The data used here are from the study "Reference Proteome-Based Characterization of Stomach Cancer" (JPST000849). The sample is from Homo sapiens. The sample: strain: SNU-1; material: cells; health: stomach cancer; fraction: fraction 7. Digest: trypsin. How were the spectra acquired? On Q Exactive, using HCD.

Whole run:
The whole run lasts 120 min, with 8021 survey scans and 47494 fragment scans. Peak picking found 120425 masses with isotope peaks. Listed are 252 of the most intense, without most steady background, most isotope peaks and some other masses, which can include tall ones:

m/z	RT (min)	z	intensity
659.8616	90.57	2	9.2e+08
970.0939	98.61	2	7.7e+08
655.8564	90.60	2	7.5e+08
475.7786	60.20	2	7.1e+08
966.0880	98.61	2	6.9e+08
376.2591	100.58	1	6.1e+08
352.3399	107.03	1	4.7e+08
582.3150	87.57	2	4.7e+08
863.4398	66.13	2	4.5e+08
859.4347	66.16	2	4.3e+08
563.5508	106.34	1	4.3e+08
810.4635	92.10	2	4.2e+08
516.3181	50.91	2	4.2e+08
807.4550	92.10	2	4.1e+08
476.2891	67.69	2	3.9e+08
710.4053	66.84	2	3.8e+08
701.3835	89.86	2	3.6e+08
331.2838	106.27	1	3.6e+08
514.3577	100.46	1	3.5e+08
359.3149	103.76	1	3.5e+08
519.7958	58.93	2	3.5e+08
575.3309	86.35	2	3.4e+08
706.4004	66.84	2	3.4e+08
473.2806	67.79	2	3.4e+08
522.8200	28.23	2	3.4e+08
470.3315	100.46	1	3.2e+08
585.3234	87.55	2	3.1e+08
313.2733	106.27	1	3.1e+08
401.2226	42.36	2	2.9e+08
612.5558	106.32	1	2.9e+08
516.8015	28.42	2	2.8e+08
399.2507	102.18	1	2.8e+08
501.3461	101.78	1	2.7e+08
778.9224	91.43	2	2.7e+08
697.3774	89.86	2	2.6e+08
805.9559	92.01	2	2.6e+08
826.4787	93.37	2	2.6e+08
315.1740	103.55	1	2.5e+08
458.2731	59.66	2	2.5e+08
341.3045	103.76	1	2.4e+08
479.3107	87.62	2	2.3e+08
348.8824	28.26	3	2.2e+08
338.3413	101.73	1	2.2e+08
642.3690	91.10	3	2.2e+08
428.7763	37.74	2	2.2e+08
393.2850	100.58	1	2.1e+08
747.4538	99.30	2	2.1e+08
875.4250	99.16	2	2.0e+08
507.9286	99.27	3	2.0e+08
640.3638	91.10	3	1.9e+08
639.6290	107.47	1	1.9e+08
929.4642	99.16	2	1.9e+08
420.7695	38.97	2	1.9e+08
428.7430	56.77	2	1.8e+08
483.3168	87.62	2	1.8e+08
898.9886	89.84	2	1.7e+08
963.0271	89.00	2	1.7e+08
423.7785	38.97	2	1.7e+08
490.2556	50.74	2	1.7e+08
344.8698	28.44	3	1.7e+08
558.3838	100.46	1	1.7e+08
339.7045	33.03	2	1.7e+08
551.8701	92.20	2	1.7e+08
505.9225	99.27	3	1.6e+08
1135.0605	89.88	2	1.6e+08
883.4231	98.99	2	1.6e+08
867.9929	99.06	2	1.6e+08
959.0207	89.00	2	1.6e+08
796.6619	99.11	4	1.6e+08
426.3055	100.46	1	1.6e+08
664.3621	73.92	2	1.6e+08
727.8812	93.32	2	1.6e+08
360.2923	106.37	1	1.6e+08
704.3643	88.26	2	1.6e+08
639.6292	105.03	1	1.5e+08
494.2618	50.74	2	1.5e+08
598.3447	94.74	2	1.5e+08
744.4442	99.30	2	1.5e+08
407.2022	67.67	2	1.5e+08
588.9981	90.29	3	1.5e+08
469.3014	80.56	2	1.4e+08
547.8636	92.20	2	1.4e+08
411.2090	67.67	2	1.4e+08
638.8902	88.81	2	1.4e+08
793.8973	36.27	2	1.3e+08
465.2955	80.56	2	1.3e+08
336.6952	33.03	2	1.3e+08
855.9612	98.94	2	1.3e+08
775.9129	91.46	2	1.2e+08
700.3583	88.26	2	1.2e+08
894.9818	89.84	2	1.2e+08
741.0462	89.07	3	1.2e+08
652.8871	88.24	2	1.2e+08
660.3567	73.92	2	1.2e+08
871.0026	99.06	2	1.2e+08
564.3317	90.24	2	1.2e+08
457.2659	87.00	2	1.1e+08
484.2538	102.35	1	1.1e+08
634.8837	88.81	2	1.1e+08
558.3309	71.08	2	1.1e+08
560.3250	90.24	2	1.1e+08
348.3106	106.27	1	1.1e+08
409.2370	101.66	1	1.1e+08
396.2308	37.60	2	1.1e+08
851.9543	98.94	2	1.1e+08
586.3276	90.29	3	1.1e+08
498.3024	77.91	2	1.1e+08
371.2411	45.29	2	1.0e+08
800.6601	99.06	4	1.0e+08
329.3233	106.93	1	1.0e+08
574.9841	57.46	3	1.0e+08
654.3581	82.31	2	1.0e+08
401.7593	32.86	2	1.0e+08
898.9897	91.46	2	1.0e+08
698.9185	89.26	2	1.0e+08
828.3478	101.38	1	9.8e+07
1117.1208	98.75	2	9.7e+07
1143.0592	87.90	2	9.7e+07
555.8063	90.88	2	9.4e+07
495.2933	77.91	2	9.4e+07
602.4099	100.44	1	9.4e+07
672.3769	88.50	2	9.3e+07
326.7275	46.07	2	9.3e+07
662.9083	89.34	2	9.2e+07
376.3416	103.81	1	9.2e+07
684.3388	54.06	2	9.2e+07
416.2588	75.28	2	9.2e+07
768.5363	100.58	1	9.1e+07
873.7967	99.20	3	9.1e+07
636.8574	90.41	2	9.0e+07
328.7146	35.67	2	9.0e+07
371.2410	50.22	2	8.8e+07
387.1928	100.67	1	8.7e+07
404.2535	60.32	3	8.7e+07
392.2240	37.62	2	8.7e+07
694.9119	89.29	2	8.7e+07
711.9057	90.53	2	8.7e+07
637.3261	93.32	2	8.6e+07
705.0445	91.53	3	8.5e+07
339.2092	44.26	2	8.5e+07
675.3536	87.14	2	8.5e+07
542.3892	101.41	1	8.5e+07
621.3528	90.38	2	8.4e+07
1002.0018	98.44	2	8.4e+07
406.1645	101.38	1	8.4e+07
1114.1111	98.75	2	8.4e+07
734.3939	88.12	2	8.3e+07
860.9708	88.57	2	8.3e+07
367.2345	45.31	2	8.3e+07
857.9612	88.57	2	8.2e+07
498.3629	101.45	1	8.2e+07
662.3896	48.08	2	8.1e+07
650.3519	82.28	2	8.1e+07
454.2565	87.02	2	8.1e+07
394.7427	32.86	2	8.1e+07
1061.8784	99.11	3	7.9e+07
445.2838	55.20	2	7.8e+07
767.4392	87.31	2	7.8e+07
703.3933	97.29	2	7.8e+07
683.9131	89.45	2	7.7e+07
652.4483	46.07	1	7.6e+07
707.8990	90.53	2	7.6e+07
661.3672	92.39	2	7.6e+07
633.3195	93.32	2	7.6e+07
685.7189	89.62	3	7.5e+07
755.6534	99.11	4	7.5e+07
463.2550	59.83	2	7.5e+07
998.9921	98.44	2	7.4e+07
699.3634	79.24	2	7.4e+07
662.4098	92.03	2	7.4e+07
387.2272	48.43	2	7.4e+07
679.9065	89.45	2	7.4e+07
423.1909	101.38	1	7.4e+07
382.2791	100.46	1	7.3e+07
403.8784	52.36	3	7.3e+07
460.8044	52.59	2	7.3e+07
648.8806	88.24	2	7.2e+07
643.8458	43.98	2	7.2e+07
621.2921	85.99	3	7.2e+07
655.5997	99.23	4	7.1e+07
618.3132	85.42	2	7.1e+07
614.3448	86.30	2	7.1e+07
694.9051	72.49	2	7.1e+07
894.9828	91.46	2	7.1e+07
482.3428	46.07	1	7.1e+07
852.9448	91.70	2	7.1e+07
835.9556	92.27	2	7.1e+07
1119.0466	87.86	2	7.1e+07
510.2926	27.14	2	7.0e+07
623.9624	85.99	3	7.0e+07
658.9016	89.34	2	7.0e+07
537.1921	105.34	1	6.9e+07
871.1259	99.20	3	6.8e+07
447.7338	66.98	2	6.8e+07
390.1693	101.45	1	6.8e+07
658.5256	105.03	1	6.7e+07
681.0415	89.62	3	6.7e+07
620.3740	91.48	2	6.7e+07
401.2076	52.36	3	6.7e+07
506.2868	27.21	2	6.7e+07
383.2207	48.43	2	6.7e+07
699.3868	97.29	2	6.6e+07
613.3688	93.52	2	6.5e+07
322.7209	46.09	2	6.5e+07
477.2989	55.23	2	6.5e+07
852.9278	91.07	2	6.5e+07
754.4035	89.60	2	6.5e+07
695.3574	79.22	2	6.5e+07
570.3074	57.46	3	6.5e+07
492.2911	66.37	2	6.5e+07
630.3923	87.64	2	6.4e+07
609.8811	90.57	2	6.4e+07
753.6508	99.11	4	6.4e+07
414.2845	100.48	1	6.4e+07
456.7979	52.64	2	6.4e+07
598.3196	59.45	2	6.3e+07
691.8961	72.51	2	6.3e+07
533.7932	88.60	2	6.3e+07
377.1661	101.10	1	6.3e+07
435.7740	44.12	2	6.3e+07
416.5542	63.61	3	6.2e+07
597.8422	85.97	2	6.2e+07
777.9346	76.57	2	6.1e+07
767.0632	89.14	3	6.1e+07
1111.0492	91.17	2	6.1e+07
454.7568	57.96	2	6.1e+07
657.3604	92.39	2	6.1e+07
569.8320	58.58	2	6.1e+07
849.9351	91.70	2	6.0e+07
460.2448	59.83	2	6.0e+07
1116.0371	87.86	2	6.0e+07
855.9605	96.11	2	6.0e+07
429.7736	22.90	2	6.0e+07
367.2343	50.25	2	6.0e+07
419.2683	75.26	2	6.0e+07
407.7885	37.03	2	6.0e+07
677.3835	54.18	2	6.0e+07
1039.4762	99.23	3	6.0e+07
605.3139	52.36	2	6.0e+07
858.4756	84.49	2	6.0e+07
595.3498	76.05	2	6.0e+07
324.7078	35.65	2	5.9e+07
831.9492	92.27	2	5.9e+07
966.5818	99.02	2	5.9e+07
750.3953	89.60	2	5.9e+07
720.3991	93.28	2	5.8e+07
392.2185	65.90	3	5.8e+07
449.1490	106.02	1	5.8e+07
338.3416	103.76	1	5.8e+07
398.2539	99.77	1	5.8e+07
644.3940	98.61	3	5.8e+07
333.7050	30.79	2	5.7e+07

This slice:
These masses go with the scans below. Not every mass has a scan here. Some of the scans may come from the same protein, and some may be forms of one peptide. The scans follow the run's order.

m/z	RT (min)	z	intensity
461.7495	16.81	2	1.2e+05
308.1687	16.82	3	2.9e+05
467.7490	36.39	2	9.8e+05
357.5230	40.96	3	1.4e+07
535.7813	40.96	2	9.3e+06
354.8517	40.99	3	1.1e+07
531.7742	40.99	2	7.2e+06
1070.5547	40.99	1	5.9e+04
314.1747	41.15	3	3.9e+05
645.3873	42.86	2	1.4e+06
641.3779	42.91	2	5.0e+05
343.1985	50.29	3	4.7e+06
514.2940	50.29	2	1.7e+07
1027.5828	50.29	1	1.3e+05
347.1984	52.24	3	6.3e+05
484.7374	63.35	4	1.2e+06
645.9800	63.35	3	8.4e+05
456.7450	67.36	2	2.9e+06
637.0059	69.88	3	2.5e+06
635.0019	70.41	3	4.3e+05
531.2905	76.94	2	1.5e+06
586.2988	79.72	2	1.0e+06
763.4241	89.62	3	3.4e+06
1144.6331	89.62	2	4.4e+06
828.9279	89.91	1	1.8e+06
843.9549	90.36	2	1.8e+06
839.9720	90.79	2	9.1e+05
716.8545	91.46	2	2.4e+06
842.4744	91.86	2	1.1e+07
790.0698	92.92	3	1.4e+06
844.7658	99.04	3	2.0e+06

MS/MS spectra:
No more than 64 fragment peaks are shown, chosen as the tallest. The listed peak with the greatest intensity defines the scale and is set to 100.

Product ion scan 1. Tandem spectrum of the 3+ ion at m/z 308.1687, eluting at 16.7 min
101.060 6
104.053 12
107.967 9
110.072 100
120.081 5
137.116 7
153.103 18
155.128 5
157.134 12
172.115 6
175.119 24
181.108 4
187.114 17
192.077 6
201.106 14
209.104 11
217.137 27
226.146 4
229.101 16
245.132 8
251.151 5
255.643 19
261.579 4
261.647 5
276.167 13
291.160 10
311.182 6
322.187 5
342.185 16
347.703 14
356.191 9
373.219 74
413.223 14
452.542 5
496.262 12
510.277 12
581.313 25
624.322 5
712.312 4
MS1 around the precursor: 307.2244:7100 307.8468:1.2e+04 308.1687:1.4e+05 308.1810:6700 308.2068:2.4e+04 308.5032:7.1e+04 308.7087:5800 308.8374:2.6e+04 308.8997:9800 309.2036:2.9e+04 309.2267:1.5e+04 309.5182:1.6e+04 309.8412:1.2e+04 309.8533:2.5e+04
Annotation: 175.12: y1 | 276.17: y2 | 373.22: y3 | 187.11: y3++ | 510.28: y4 | 255.64: y4++ | 581.31: y5 | 291.16: y5++ | 347.70: y6++ | 229.10: b2 | 342.19: b3 | 413.22: b4 | 356.19: y3-NH3 | 201.11: a2 | 181.11: internal-AH-CO | 209.10: internal-AH | 217.14: internal-ML-CO | 245.13: internal-ML | 322.19: internal-LAH | 104.05: imm(M) | 110.07: imm(H)
Assignment: PMLAHPTR
ID confidence: very high

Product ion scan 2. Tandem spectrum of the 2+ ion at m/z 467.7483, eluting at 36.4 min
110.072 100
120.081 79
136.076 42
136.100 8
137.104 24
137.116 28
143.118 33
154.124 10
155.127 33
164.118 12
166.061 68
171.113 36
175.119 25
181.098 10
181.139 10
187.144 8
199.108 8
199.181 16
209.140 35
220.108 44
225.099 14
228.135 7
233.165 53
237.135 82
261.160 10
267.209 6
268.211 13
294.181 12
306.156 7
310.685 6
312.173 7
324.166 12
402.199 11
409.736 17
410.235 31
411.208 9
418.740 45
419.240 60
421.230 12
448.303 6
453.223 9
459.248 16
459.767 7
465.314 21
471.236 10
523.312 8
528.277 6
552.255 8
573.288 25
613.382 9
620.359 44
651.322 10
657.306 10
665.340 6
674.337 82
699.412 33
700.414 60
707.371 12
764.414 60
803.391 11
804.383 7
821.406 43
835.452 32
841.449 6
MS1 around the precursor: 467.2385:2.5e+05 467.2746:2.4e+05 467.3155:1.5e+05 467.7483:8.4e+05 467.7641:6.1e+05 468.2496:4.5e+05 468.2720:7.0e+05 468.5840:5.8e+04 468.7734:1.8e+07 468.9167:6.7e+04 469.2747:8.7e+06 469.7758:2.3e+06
Annotation: 175.12: y1 | 459.25: y3 | 573.29: y4 | 674.34: y5 | 821.41: y6 | 411.21: y6++ | 261.16: b2 | 657.31: y5-NH3 | 803.39: y6-H2O | 804.38: y6-NH3 | 402.20: y6-H2O++ | 233.17: a2 | 110.07: imm(H) | 120.08: imm(F)
Assignment: IFTNFHR
ID confidence: moderate
Runners-up: LFTNFHR - very low

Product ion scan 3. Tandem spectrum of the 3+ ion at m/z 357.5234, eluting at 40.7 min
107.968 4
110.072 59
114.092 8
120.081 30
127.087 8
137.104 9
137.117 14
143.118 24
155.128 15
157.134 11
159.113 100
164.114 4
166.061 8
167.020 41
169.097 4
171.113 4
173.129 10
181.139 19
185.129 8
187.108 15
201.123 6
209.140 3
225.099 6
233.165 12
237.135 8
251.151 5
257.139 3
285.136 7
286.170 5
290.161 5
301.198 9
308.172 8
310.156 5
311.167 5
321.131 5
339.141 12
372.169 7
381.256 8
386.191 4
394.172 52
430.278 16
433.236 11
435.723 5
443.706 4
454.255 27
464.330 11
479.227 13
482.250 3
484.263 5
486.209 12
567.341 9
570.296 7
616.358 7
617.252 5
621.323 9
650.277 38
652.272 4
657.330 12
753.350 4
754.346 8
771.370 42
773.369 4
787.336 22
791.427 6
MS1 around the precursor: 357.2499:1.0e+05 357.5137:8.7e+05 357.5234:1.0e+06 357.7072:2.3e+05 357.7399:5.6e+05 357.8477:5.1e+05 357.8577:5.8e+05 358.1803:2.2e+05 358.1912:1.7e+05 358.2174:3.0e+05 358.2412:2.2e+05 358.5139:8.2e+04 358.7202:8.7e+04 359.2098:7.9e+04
Annotation: 155.13: y1 | 286.17: y2 | 433.24: y3 | 570.30: y4 | 657.33: y5 | 771.37: y6 | 386.19: y6++ | 435.72: y7++ | 201.12: b2 | 137.12: y1-H2O | 753.35: y6-H2O | 754.35: y6-NH3 | 173.13: a2 | 321.13: internal-NSH-H2O | 339.14: internal-NSH | 372.17: internal-SHF | 486.21: internal-NSHF | 110.07: imm(H) | 120.08: imm(F)
Assignment: LSVNSHFMK(+8.01)
ID confidence: very high

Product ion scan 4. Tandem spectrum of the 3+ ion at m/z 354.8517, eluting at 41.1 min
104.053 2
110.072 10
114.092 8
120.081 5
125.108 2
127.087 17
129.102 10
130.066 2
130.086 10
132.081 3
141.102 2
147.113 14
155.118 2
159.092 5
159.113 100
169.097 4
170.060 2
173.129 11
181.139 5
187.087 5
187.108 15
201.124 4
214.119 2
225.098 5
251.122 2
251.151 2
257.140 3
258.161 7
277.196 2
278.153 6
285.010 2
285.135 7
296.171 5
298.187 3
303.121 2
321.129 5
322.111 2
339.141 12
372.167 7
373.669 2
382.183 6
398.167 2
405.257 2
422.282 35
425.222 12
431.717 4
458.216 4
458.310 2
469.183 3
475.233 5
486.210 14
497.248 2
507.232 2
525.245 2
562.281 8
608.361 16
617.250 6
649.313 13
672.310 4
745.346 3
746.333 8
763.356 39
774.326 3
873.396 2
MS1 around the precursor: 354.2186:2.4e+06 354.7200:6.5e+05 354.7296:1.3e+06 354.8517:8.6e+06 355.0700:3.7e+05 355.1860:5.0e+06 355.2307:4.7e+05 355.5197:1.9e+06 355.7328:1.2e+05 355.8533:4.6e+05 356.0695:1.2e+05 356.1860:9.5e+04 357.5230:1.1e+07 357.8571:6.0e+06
Relative to scan 3, this peptide measures about 8.02 Da lighter. Shared peaks include that scan's b2. Moved by the same mass: that scan's y1 to 147.11, y2 to 278.15, y3 to 425.22, y4 to 562.28, y5 to 649.31.
Annotation: 147.11: y1 | 278.15: y2 | 425.22: y3 | 562.28: y4 | 649.31: y5 | 763.36: y6 | 382.18: y6++ | 431.72: y7++ | 475.23: y8++ | 201.12: b2 | 129.10: y1-H2O | 130.09: y1-NH3 | 745.35: y6-H2O | 746.33: y6-NH3 | 373.67: y6-NH3++ | 173.13: a2 | 321.13: internal-NSH-H2O | 339.14: internal-NSH | 372.17: internal-SHF | 486.21: internal-NSHF | 104.05: imm(M) | 110.07: imm(H) | 120.08: imm(F)
Assignment: LSVNSHFMK
ID confidence: very high

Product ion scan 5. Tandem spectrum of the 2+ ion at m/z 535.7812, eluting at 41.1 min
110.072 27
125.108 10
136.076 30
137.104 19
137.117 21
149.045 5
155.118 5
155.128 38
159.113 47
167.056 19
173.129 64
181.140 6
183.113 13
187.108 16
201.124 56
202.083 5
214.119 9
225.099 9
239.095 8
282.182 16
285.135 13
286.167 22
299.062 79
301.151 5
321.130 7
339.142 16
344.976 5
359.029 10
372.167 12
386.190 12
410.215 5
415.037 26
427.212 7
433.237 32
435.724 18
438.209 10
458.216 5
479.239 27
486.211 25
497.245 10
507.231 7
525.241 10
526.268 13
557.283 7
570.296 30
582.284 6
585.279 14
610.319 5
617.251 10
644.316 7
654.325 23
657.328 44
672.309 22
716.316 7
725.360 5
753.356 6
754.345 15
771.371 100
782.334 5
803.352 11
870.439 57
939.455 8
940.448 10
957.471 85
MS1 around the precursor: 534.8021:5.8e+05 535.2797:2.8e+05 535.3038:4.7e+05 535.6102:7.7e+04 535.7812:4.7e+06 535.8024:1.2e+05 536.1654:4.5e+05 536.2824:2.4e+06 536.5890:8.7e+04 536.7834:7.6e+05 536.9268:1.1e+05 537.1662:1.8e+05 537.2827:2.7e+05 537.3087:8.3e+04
The same neutral mass as scan 3, in a different charge state and at about the same time. Recurring here: that scan's y1, y2, y3, y4, y5, y6, y6++ and y7++.
Annotation: 155.13: y1 | 286.17: y2 | 433.24: y3 | 570.30: y4 | 657.33: y5 | 771.37: y6 | 386.19: y6++ | 870.44: y7 | 435.72: y7++ | 957.47: y8 | 479.24: y8++ | 201.12: b2 | 137.12: y1-H2O | 753.36: y6-H2O | 754.35: y6-NH3 | 427.21: y7-NH3++ | 939.46: y8-H2O | 940.45: y8-NH3 | 183.11: b2-H2O | 282.18: b3-H2O | 173.13: a2 | 159.11: internal-SV-CO | 187.11: internal-SV | 202.08: internal-NS | 214.12: internal-VN | 225.10: internal-SH | 285.14: internal-HF | 301.15: internal-SVN | 321.13: internal-NSH-H2O | 339.14: internal-NSH | 372.17: internal-SHF | 438.21: internal-VNSH | 486.21: internal-NSHF | 110.07: imm(H)
Assignment: LSVNSHFMK(+8.01)
ID confidence: very high

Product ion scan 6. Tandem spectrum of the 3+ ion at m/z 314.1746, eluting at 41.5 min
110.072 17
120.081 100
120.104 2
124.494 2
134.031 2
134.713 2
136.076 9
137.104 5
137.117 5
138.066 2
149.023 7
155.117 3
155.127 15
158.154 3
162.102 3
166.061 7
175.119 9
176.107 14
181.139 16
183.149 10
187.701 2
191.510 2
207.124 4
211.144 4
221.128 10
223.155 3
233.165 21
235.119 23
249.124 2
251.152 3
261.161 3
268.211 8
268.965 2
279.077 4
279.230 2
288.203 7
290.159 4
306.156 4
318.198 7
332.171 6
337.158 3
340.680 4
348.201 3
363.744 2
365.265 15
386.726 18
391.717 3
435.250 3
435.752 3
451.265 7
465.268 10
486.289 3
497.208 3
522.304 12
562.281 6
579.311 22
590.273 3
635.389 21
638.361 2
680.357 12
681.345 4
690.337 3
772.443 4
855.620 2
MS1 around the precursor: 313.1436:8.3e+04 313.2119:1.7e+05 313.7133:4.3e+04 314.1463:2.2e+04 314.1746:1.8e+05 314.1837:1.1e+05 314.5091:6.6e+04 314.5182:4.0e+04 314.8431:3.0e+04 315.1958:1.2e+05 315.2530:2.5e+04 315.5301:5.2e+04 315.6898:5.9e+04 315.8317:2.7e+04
Annotation: 181.14: y1 | 318.20: y2 | 465.27: y3 | 579.31: y4 | 290.16: y4++ | 680.36: y5 | 340.68: y5++ | 261.16: b2 | 562.28: y4-NH3 | 332.17: y5-NH3++ | 233.17: a2 | 221.13: internal-FT-CO | 249.12: internal-FT | 110.07: imm(H) | 120.08: imm(F)
Assignment: IFTNFHR(+6.02)
ID confidence: low
Runners-up: LFTNFHR(+6.02) - low

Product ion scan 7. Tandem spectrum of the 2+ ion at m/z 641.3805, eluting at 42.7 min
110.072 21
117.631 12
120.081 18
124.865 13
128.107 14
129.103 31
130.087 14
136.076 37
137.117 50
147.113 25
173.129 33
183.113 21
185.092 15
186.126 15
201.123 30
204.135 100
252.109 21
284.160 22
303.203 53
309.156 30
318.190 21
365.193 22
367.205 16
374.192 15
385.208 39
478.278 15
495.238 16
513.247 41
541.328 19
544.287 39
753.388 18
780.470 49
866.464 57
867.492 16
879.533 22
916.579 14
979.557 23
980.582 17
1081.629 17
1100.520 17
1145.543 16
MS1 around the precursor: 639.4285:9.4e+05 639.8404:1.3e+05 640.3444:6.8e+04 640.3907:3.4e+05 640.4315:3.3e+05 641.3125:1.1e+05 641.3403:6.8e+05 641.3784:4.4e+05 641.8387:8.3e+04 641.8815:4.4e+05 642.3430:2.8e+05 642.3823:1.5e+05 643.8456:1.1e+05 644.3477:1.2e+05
Annotation: 147.11: y1 | 204.14: y2 | 303.20: y3 | 780.47: y7 | 879.53: y8 | 980.58: y9 | 1081.63: y10 | 541.33: y10++ | 201.12: b2 | 753.39: b7 | 866.46: b8 | 979.56: b9 | 129.10: y1-H2O | 130.09: y1-NH3 | 186.13: y2-H2O | 183.11: b2-H2O | 284.16: b3-H2O | 385.21: b4-H2O | 173.13: a2 | 252.11: internal-HN | 365.19: internal-HNI | 478.28: internal-HNII | 110.07: imm(H)
Assignment: VTTTVHNIIVGK
ID confidence: very high

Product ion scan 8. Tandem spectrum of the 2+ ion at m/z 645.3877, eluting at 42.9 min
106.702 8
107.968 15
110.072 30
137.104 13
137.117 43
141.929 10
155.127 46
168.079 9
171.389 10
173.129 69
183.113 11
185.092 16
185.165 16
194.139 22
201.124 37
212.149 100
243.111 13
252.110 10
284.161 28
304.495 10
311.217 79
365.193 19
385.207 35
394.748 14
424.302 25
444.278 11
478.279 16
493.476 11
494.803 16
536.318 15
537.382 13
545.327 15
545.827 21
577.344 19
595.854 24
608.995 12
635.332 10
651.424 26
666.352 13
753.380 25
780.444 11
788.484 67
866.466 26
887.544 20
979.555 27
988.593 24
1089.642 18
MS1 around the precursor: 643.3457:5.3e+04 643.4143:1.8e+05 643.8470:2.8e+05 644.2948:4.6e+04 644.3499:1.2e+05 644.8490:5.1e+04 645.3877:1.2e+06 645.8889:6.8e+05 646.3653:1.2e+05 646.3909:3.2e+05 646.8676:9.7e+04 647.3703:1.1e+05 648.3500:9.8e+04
Compared with scan 7, this peptide measures about 8.01 Da heavier. Shared peaks include that scan's b2, b7, b8 and b9. Shifted by that mass: that scan's y1 to 155.13, y2 to 212.15, y3 to 311.22, y7 to 788.48, y8 to 887.54.
Annotation: 155.13: y1 | 212.15: y2 | 311.22: y3 | 424.30: y4 | 537.38: y5 | 651.42: y6 | 788.48: y7 | 394.75: y7++ | 887.54: y8 | 444.28: y8++ | 988.59: y9 | 494.80: y9++ | 1089.64: y10 | 545.33: y10++ | 595.85: y11++ | 201.12: b2 | 753.38: b7 | 866.47: b8 | 979.56: b9 | 137.12: y1-H2O | 194.14: y2-H2O | 536.32: y10-H2O++ | 183.11: b2-H2O | 284.16: b3-H2O | 385.21: b4-H2O | 173.13: a2 | 252.11: internal-HN | 365.19: internal-HNI | 478.28: internal-HNII | 110.07: imm(H)
Assignment: VTTTVHNIIVGK(+8.01)
ID confidence: very high

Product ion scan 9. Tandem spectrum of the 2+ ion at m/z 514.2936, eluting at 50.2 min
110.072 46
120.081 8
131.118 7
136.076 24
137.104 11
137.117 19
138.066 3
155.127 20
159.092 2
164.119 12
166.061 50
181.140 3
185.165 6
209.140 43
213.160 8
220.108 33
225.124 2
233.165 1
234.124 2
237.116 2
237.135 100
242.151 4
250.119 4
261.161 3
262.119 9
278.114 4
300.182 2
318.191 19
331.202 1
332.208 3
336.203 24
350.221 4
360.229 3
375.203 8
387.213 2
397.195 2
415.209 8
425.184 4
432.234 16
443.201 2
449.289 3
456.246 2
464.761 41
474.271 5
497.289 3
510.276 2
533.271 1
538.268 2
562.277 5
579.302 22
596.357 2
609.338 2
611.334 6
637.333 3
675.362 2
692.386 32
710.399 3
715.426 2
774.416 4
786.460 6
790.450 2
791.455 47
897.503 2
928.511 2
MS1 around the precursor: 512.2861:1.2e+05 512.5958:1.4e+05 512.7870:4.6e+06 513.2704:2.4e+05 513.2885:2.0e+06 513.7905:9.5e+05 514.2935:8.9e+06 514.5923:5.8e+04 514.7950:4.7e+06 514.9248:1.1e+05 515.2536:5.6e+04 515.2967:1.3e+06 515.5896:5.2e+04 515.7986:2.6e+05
Annotation: 155.13: y1 | 318.19: y2 | 432.23: y3 | 579.30: y4 | 692.39: y5 | 791.46: y6 | 928.51: y7 | 464.76: y7++ | 237.14: b2 | 336.20: b3 | 449.29: b4 | 596.36: b5 | 710.40: b6 | 137.12: y1-H2O | 300.18: y2-H2O | 415.21: y3-NH3 | 562.28: y4-NH3 | 675.36: y5-NH3 | 456.25: y7-NH3++ | 209.14: a2 | 185.17: internal-VI-CO | 213.16: internal-VI | 233.17: internal-IF-CO | 234.12: internal-FN-CO | 250.12: internal-NY-CO | 261.16: internal-IF | 262.12: internal-FN | 278.11: internal-NY | 350.22: internal-HVI | 360.23: internal-VIF | 375.20: internal-IFN | 425.18: internal-FNY | 474.27: internal-VIFN | 497.29: internal-HVIF | 538.27: internal-IFNY | 110.07: imm(H) | 120.08: imm(F) | 136.08: imm(Y)
Assignment: VHVIFNYK(+8.01)
ID confidence: very high

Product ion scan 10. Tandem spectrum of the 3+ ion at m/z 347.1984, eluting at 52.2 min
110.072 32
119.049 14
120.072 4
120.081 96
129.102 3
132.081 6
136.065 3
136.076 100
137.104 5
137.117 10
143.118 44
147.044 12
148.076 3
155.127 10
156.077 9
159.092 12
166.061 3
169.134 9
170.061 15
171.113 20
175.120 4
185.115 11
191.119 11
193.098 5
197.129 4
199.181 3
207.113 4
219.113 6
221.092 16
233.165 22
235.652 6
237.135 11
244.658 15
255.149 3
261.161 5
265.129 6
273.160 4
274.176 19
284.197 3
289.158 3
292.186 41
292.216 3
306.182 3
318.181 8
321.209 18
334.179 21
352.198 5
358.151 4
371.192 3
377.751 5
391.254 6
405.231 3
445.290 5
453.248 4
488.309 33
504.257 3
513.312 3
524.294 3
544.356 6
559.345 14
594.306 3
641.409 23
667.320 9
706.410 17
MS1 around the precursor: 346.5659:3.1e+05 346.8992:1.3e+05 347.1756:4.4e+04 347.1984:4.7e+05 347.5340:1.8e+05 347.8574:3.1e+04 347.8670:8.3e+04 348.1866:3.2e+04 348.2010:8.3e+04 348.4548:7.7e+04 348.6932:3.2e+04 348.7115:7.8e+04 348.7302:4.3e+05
Annotation: 155.13: y1 | 292.19: y2 | 391.25: y3 | 488.31: y4 | 244.66: y4++ | 559.35: y5 | 706.41: y6 | 221.09: b2 | 334.18: b3 | 137.12: y1-H2O | 274.18: y2-H2O | 193.10: a2 | 306.18: a3 | 143.12: internal-GL-CO | 169.13: internal-PV-CO | 171.11: internal-GL | 191.12: internal-FA-CO | 197.13: internal-PV | 219.11: internal-FA | 233.17: internal-LF-CO | 237.14: internal-VH | 261.16: internal-LF | 318.18: internal-GLF | 110.07: imm(H) | 120.08: imm(F) | 136.08: imm(Y)
Assignment: YGLFAPVHK(+8.01)
ID confidence: very high

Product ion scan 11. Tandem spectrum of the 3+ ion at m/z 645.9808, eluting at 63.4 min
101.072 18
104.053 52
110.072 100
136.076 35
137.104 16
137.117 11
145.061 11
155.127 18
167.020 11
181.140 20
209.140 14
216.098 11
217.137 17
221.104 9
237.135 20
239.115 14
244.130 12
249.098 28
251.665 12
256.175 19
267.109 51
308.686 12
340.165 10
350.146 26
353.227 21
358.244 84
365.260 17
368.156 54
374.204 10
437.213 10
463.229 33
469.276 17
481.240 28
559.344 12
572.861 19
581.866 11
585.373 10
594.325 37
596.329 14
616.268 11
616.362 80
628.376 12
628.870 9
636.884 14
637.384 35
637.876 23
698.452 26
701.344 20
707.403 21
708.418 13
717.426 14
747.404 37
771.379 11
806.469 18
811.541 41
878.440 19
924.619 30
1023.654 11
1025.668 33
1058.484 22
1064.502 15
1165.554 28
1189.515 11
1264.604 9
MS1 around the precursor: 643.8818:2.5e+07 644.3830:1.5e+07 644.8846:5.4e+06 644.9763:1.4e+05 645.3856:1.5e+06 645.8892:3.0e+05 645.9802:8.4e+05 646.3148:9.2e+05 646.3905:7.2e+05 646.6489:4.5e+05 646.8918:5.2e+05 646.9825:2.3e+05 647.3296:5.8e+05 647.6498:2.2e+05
Annotation: 181.14: y1 | 365.26: y3 | 251.67: y4++ | 559.34: y5 | 616.36: y6 | 308.69: y6++ | 747.40: y7 | 374.20: y7++ | 878.44: y8 | 1064.50: y10 | 1165.55: y11 | 1264.60: y12 | 701.34: y13++ | 145.06: b2 | 244.13: b3 | 771.38: b7 | 1058.48: b10 | 1189.52: b11 | 101.07: imm(Q) | 104.05: imm(M) | 110.07: imm(H) | 136.08: imm(Y)
Assignment: SGVYQHVTGEMMGGHAIR(+6.02)
ID confidence: very high

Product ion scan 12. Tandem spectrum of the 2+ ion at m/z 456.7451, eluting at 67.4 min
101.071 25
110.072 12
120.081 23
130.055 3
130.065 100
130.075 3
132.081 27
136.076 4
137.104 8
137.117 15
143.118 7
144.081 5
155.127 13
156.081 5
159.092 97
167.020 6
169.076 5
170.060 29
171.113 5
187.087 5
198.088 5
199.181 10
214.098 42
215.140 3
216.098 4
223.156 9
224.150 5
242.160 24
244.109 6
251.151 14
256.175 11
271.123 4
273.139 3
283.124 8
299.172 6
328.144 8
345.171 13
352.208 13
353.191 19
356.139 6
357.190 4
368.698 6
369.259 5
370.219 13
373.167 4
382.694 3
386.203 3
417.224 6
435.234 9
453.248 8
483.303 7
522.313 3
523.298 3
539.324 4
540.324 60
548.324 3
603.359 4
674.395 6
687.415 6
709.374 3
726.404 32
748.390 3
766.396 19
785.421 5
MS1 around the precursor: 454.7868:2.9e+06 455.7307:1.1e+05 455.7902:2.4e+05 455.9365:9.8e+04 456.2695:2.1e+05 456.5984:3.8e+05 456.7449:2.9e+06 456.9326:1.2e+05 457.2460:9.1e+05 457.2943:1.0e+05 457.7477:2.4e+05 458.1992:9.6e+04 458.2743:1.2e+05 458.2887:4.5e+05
Annotation: 155.13: y1 | 242.16: y2 | 370.22: y3 | 483.30: y4 | 540.32: y5 | 726.40: y6 | 373.17: b2 | 137.12: y1-H2O | 224.15: y2-H2O | 352.21: y3-H2O | 353.19: y3-NH3 | 522.31: y5-H2O | 523.30: y5-NH3 | 709.37: y6-NH3 | 345.17: a2 | 299.17: internal-GLQ | 357.19: internal-WGL | 386.20: internal-GLQS | 101.07: imm(Q) | 159.09: imm(W)
Assignment: WWGLQSK(+8.01)
ID confidence: very high

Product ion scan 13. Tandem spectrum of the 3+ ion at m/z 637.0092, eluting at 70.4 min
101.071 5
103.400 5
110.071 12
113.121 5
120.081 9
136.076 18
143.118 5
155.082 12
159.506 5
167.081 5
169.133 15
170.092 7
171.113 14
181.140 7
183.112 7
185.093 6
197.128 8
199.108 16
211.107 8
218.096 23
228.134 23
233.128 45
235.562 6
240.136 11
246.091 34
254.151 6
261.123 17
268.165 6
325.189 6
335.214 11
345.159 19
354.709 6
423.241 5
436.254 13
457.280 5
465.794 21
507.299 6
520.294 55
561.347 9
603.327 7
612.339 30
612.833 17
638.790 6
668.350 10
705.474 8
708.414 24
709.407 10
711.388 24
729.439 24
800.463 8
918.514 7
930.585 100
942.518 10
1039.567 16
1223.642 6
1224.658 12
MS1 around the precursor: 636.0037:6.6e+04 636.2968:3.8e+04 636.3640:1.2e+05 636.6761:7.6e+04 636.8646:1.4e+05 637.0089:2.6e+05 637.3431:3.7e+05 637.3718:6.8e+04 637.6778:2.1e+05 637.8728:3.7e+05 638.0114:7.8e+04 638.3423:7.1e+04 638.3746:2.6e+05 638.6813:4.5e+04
Annotation: 181.14: y1 | 335.21: y3 | 708.41: y6 | 354.71: y6++ | 423.24: y7++ | 942.52: y8 | 1039.57: y9 | 520.29: y9++ | 612.34: y11++ | 711.39: y13++ | 228.13: b2 | 325.19: b3 | 603.33: y11-H2O++ | 211.11: b2-NH3 | 668.35: b6-H2O | 110.07: imm(H) | 136.08: imm(Y)
Assignment: LNPYPTPSPPHPLYPGR(+6.02)
ID confidence: very high

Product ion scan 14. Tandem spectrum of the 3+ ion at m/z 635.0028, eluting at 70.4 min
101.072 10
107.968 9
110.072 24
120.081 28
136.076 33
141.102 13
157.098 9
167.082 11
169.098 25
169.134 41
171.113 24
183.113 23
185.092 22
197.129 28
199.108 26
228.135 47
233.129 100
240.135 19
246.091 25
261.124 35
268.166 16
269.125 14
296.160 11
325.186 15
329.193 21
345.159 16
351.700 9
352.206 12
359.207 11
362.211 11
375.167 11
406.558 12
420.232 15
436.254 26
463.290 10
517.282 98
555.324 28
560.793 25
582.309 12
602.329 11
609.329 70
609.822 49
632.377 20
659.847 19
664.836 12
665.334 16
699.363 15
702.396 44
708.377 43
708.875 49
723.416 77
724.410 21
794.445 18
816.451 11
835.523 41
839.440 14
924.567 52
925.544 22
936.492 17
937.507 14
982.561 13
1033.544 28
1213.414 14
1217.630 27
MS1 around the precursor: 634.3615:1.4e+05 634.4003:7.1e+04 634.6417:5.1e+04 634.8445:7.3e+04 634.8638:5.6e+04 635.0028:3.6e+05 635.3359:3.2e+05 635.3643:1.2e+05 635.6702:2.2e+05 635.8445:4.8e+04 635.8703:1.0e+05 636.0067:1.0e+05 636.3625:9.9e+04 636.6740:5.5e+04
Compared with scan 13, this peptide measures about 6.02 Da lighter. Recurring here: scan 13's b2 and b3. Shifted by that mass, divided by the ion's charge: scan 13's y3 to 329.19, y6 to 702.40, y6++ to 351.70, y7++ to 420.23, y8 to 936.49.
Annotation: 329.19: y3 | 702.40: y6 | 351.70: y6++ | 839.44: y7 | 420.23: y7++ | 936.49: y8 | 1033.54: y9 | 517.28: y9++ | 560.79: y10++ | 1217.63: y11 | 609.33: y11++ | 659.85: y12++ | 708.38: y13++ | 228.14: b2 | 325.19: b3 | 699.36: y13-H2O++ | 296.16: internal-PTP | 375.17: internal-NPY | 110.07: imm(H) | 136.08: imm(Y) | 708.88: y13++ iso1
Assignment: LNPYPTPSPPHPLYPGR
ID confidence: very high

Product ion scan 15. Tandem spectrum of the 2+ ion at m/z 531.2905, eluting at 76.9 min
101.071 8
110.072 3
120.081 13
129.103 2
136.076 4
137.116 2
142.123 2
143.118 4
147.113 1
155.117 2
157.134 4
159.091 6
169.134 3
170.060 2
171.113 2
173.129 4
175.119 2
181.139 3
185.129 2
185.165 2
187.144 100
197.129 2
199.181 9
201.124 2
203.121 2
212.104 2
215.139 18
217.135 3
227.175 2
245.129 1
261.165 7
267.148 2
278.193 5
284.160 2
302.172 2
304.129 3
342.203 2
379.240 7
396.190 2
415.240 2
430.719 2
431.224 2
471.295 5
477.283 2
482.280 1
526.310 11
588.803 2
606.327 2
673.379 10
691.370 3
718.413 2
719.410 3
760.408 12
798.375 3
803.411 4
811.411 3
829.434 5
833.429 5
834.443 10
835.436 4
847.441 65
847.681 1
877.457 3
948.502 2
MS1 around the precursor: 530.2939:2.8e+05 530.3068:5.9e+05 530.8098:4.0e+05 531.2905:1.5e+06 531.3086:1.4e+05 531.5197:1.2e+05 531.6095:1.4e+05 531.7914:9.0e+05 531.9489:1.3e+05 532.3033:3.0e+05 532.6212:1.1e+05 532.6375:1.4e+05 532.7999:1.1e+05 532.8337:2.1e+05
Annotation: 181.14: y1 | 278.19: y2 | 379.24: y3 | 526.31: y4 | 673.38: y5 | 760.41: y6 | 847.44: y7 | 215.14: b2 | 302.17: b3 | 261.17: y2-NH3 | 829.43: y7-H2O | 197.13: b2-H2O | 284.16: b3-H2O | 187.14: a2 | 173.13: internal-LS-CO | 201.12: internal-LS | 396.19: internal-FFT | 120.08: imm(F)
Assignment: TLSSFFTPR(+6.02)
ID confidence: very high

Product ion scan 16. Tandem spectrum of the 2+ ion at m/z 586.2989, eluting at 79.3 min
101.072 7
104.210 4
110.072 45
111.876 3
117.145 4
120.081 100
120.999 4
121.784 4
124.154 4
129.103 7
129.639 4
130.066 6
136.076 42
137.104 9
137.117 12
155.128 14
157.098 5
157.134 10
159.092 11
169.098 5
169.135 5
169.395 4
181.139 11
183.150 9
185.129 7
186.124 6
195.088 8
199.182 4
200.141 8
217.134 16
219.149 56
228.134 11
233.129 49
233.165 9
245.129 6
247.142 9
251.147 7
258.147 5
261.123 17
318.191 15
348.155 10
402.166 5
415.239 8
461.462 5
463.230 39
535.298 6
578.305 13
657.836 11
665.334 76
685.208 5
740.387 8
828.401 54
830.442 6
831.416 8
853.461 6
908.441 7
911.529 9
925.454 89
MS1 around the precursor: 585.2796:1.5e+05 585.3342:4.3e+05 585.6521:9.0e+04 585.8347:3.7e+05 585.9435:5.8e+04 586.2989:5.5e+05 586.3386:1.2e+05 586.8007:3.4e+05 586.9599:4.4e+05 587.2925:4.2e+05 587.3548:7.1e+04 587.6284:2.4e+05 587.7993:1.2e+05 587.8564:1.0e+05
Annotation: 181.14: y1 | 415.24: y3 | 578.31: y4 | 665.33: y5 | 828.40: y6 | 925.45: y7 | 463.23: y7++ | 247.14: b2 | 251.15: y2-NH3 | 219.15: a2 | 233.13: internal-PY-CO | 261.12: internal-PY | 348.16: internal-PYS | 120.08: imm(F) | 136.08: imm(Y)
Assignment: FVPYSYFSR(+6.02)
ID confidence: very high

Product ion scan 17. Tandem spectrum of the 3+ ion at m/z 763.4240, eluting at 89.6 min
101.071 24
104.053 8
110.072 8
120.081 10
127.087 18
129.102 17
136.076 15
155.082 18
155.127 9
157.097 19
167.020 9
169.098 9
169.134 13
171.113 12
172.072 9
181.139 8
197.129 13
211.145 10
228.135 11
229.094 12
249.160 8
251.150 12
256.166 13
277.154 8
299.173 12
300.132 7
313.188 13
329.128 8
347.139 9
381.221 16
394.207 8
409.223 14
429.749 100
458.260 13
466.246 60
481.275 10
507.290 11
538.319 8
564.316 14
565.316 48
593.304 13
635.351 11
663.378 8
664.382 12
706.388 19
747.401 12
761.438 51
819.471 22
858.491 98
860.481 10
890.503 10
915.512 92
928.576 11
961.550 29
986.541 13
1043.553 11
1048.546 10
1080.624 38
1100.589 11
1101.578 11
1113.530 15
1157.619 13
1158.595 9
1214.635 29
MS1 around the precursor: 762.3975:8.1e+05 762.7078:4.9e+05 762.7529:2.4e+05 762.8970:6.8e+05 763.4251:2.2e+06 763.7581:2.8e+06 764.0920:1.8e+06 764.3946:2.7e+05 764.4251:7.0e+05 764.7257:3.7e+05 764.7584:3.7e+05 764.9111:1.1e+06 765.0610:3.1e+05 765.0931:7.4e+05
Annotation: 181.14: y1 | 409.22: y5 | 466.25: y6 | 565.32: y7 | 664.38: y8 | 761.44: y9 | 381.22: y9++ | 858.49: y10 | 429.75: y10++ | 915.51: y11 | 458.26: y11++ | 986.54: y12 | 1100.59: y14 | 1157.62: y15 | 1214.64: y16 | 157.10: b2 | 256.17: b3 | 313.19: b4 | 564.32: b7 | 635.35: b8 | 706.39: b9 | 819.47: b10 | 890.50: b11 | 961.55: b12 | 129.10: a2 | 127.09: internal-GP-CO | 155.08: internal-GP | 169.10: internal-PA | 169.13: internal-PV-CO | 171.11: internal-LG | 172.07: internal-GGG | 197.13: internal-PV | 228.14: internal-LGG | 229.09: internal-GGGG | 299.17: internal-ALGG | 394.21: internal-PGPAA | 507.29: internal-PGPAAI
Assignment: GVVGPGPAAIAALGGGGAGPPVVGGGGGR(+6.02)
ID confidence: very high

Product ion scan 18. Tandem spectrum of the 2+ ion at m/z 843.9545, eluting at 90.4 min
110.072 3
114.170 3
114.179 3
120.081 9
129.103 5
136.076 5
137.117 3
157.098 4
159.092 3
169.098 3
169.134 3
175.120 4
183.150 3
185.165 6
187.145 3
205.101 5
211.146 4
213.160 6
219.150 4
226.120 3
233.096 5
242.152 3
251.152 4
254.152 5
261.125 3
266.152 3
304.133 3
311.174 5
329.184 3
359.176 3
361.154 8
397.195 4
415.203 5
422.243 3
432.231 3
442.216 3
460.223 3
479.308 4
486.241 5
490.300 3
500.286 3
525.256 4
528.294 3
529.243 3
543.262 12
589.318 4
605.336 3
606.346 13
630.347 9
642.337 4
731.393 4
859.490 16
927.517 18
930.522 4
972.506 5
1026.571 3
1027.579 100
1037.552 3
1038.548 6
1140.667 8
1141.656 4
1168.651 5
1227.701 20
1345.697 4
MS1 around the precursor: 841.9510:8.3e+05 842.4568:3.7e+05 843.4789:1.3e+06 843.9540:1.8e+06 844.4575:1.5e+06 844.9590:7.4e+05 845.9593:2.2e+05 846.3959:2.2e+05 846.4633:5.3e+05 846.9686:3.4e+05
Annotation: 606.35: y5 | 859.49: y8 | 930.52: y9 | 1027.58: y10 | 1140.67: y11 | 1227.70: y12 | 233.10: b2 | 304.13: b3 | 361.15: b4 | 460.22: b5 | 589.32: y5-NH3 | 442.22: b5-H2O | 529.24: b6-H2O | 205.10: a2 | 432.23: a5 | 129.10: internal-GV-CO | 157.10: internal-GV | 169.10: internal-PA | 183.15: internal-LP-CO | 211.15: internal-LP | 226.12: internal-APG | 254.15: internal-PGV | 266.15: internal-PAP | 359.18: internal-MAGV | 422.24: internal-PAPGV | 159.09: imm(W)
Assignment: TMAGVSLPAPGVPAWAR(+6.02)
ID confidence: high

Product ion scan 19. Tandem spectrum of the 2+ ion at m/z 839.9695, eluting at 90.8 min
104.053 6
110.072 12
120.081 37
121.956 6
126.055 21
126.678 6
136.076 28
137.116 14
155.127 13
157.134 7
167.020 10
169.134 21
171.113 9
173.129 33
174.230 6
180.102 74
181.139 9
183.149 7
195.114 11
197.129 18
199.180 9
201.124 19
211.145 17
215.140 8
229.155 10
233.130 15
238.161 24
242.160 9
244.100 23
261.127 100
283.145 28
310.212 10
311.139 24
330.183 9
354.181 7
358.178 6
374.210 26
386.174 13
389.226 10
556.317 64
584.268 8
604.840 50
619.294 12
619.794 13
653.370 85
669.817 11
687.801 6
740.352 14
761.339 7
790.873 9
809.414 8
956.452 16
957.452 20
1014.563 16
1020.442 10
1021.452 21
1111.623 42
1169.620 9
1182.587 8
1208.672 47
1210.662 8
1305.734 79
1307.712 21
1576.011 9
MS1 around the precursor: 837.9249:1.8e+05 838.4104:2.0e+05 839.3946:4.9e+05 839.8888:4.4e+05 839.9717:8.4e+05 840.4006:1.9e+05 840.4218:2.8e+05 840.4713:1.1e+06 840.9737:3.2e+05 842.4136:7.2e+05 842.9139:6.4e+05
Annotation: 155.13: y1 | 242.16: y2 | 389.23: y3 | 1014.56: y10 | 1111.62: y11 | 556.32: y11++ | 1208.67: y12 | 604.84: y12++ | 1305.73: y13 | 653.37: y13++ | 261.13: b2 | 374.21: b3 | 137.12: y1-H2O | 197.13: b2-CH4SO | 310.21: b3-CH4SO | 233.13: a2 | 183.15: internal-LP-CO | 195.11: internal-PP | 211.15: internal-LP | 215.14: internal-LT | 358.18: internal-M(+15.99)LP | 104.05: imm(M) | 120.08: imm(F)
Assignment: LM(+15.99)LPPPPLTASGVFSK(+8.01)
ID confidence: very high

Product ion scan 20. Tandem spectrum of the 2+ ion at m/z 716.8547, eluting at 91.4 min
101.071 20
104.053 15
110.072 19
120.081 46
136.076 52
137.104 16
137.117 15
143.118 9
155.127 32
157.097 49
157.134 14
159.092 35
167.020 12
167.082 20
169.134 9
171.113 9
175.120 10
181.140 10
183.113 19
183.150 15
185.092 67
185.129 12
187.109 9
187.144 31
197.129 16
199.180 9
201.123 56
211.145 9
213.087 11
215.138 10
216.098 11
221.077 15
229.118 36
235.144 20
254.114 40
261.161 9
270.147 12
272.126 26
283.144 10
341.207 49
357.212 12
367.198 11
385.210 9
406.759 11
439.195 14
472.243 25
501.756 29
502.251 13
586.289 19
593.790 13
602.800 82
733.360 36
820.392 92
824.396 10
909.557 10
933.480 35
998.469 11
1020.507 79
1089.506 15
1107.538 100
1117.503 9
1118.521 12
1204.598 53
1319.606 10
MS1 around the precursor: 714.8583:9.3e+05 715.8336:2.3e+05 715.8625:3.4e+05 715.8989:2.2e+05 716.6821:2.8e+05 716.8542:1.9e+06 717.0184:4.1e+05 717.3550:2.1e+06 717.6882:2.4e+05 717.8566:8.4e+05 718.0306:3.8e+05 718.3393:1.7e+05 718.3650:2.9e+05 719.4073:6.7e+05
Annotation: 155.13: y1 | 341.21: y2 | 472.24: y3 | 586.29: y4 | 733.36: y5 | 820.39: y6 | 933.48: y7 | 1020.51: y8 | 1107.54: y9 | 1204.60: y10 | 602.80: y10++ | 1319.61: y11 | 229.12: b2 | 137.12: y1-H2O | 501.76: y8-H2O++ | 502.25: y8-NH3++ | 593.79: y10-H2O++ | 201.12: a2 | 157.10: internal-PS-CO | 167.08: internal-PS-H2O | 185.09: internal-PS | 213.09: internal-DP | 254.11: internal-PSS-H2O | 272.13: internal-PSS | 385.21: internal-PSSL | 104.05: imm(M) | 120.08: imm(F) | 159.09: imm(W)
Assignment: IDPSSLSFNMWK(+8.01)
ID confidence: very high

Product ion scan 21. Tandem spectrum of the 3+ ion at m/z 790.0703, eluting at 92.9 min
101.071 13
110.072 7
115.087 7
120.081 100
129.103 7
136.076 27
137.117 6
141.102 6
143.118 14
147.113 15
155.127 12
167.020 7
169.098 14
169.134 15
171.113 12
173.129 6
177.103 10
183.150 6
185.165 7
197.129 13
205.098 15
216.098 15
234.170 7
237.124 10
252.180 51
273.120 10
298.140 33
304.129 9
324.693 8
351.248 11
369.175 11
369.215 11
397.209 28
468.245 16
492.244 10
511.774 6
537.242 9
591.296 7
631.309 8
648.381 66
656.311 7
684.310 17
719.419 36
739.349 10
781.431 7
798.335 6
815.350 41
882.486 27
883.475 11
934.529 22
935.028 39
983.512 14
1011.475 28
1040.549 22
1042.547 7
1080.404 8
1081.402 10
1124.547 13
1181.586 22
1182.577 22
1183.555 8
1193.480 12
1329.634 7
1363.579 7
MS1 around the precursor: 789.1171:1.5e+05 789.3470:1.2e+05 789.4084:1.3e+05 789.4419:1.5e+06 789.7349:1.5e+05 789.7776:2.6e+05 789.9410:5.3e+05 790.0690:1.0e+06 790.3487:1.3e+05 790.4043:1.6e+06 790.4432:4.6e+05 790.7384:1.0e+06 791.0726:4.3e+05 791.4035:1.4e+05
Annotation: 155.13: y1 | 252.18: y2 | 351.25: y3 | 648.38: y6 | 324.69: y6++ | 719.42: y7 | 882.49: y8 | 1040.55: y10 | 537.24: b5 | 684.31: b6 | 815.35: b7 | 1011.48: b9 | 1124.55: b10 | 1181.59: b11 | 591.30: b11++ | 137.12: y1-H2O | 234.17: y2-H2O | 511.77: y10-H2O++ | 656.31: b12-NH3++ | 141.10: internal-AP-CO | 143.12: internal-LG-CO | 169.10: internal-AP | 169.13: internal-PV-CO | 171.11: internal-LG | 177.10: internal-GF-CO | 197.13: internal-PV | 205.10: internal-GF | 298.14: internal-PAE | 369.18: internal-APAE | 397.21: internal-PAEV | 110.07: imm(H) | 120.08: imm(F) | 136.08: imm(Y)
Assignment: LNDGHFMPVLGFGTYAPAEVPK(+8.01)
ID confidence: very high

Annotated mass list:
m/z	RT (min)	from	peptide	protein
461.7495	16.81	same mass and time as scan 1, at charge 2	PMLAHPTR	LIG1
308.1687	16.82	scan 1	PMLAHPTR	LIG1
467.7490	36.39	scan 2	IFTNFHR (I or L uncertain)	PITPNB (or a close relative)
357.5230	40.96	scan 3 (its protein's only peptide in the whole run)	LSVNSHFMK(+8.01)	NDUFAB1 (rests on one peptide)
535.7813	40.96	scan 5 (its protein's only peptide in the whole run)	LSVNSHFMK(+8.01)	NDUFAB1 (rests on one peptide)
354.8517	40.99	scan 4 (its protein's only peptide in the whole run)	LSVNSHFMK	NDUFAB1 (rests on one peptide)
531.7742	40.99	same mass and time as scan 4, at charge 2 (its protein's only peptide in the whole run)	LSVNSHFMK	NDUFAB1 (rests on one peptide)
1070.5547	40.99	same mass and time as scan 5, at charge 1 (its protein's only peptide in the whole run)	LSVNSHFMK(+8.01)	NDUFAB1 (rests on one peptide)
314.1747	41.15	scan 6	IFTNFHR(+6.02) (I or L uncertain)	PITPNB (or a close relative)
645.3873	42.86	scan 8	VTTTVHNIIVGK(+8.01)	OSBP
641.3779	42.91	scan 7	VTTTVHNIIVGK	OSBP
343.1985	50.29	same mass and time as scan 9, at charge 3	VHVIFNYK(+8.01)	CALR
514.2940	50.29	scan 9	VHVIFNYK(+8.01)	CALR
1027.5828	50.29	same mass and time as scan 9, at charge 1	VHVIFNYK(+8.01)	CALR
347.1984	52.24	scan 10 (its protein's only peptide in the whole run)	YGLFAPVHK(+8.01)	CLIP1 (rests on one peptide)
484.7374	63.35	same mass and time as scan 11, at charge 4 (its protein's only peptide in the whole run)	SGVYQHVTGEMMGGHAIR(+6.02)	CTSB (rests on one peptide)
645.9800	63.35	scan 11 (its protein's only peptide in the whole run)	SGVYQHVTGEMMGGHAIR(+6.02)	CTSB (rests on one peptide)
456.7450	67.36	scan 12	WWGLQSK(+8.01)	PITPNB
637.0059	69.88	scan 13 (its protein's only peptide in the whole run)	LNPYPTPSPPHPLYPGR(+6.02)	TJAP1 (rests on one peptide)
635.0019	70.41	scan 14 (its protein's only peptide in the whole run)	LNPYPTPSPPHPLYPGR	TJAP1 (rests on one peptide)
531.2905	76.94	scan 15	TLSSFFTPR(+6.02)	LIG1
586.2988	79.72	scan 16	FVPYSYFSR(+6.02)	OSBP
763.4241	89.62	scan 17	GVVGPGPAAIAALGGGGAGPPVVGGGGGR(+6.02)	OSBP
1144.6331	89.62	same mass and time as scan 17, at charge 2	GVVGPGPAAIAALGGGGAGPPVVGGGGGR(+6.02)	OSBP
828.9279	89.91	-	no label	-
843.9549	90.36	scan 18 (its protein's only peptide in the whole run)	TMAGVSLPAPGVPAWAR(+6.02)	MEA1 (rests on one peptide)
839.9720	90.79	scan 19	LM(+15.99)LPPPPLTASGVFSK(+8.01)	LIG1
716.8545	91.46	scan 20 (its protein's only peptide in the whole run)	IDPSSLSFNMWK(+8.01)	SCARB1 (rests on one peptide)
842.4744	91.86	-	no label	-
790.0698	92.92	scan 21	LNDGHFMPVLGFGTYAPAEVPK(+8.01)	AKR1C1 (or a close relative)
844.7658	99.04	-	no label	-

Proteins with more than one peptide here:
- Scans 1, 15 and 19: 3 peptides of DNA ligase 1 (LIG1, P18858). These scans cover residues 227-235, 392-407 and 542-549 of its 919 residues.
- Scans 2, 6 and 12: 2 peptides of Phosphatidylinositol transfer protein beta isoform (PITPNB, P48739). These scans cover residues 202-208 and 220-226 of its 271 residues. 1 of the peptides could also come from a close relative.
- Scans 7, 8, 16 and 17: 3 peptides of Oxysterol-binding protein 1 (OSBP, P22059). These scans cover residues 8-36, 578-589 and 613-621 of its 807 residues.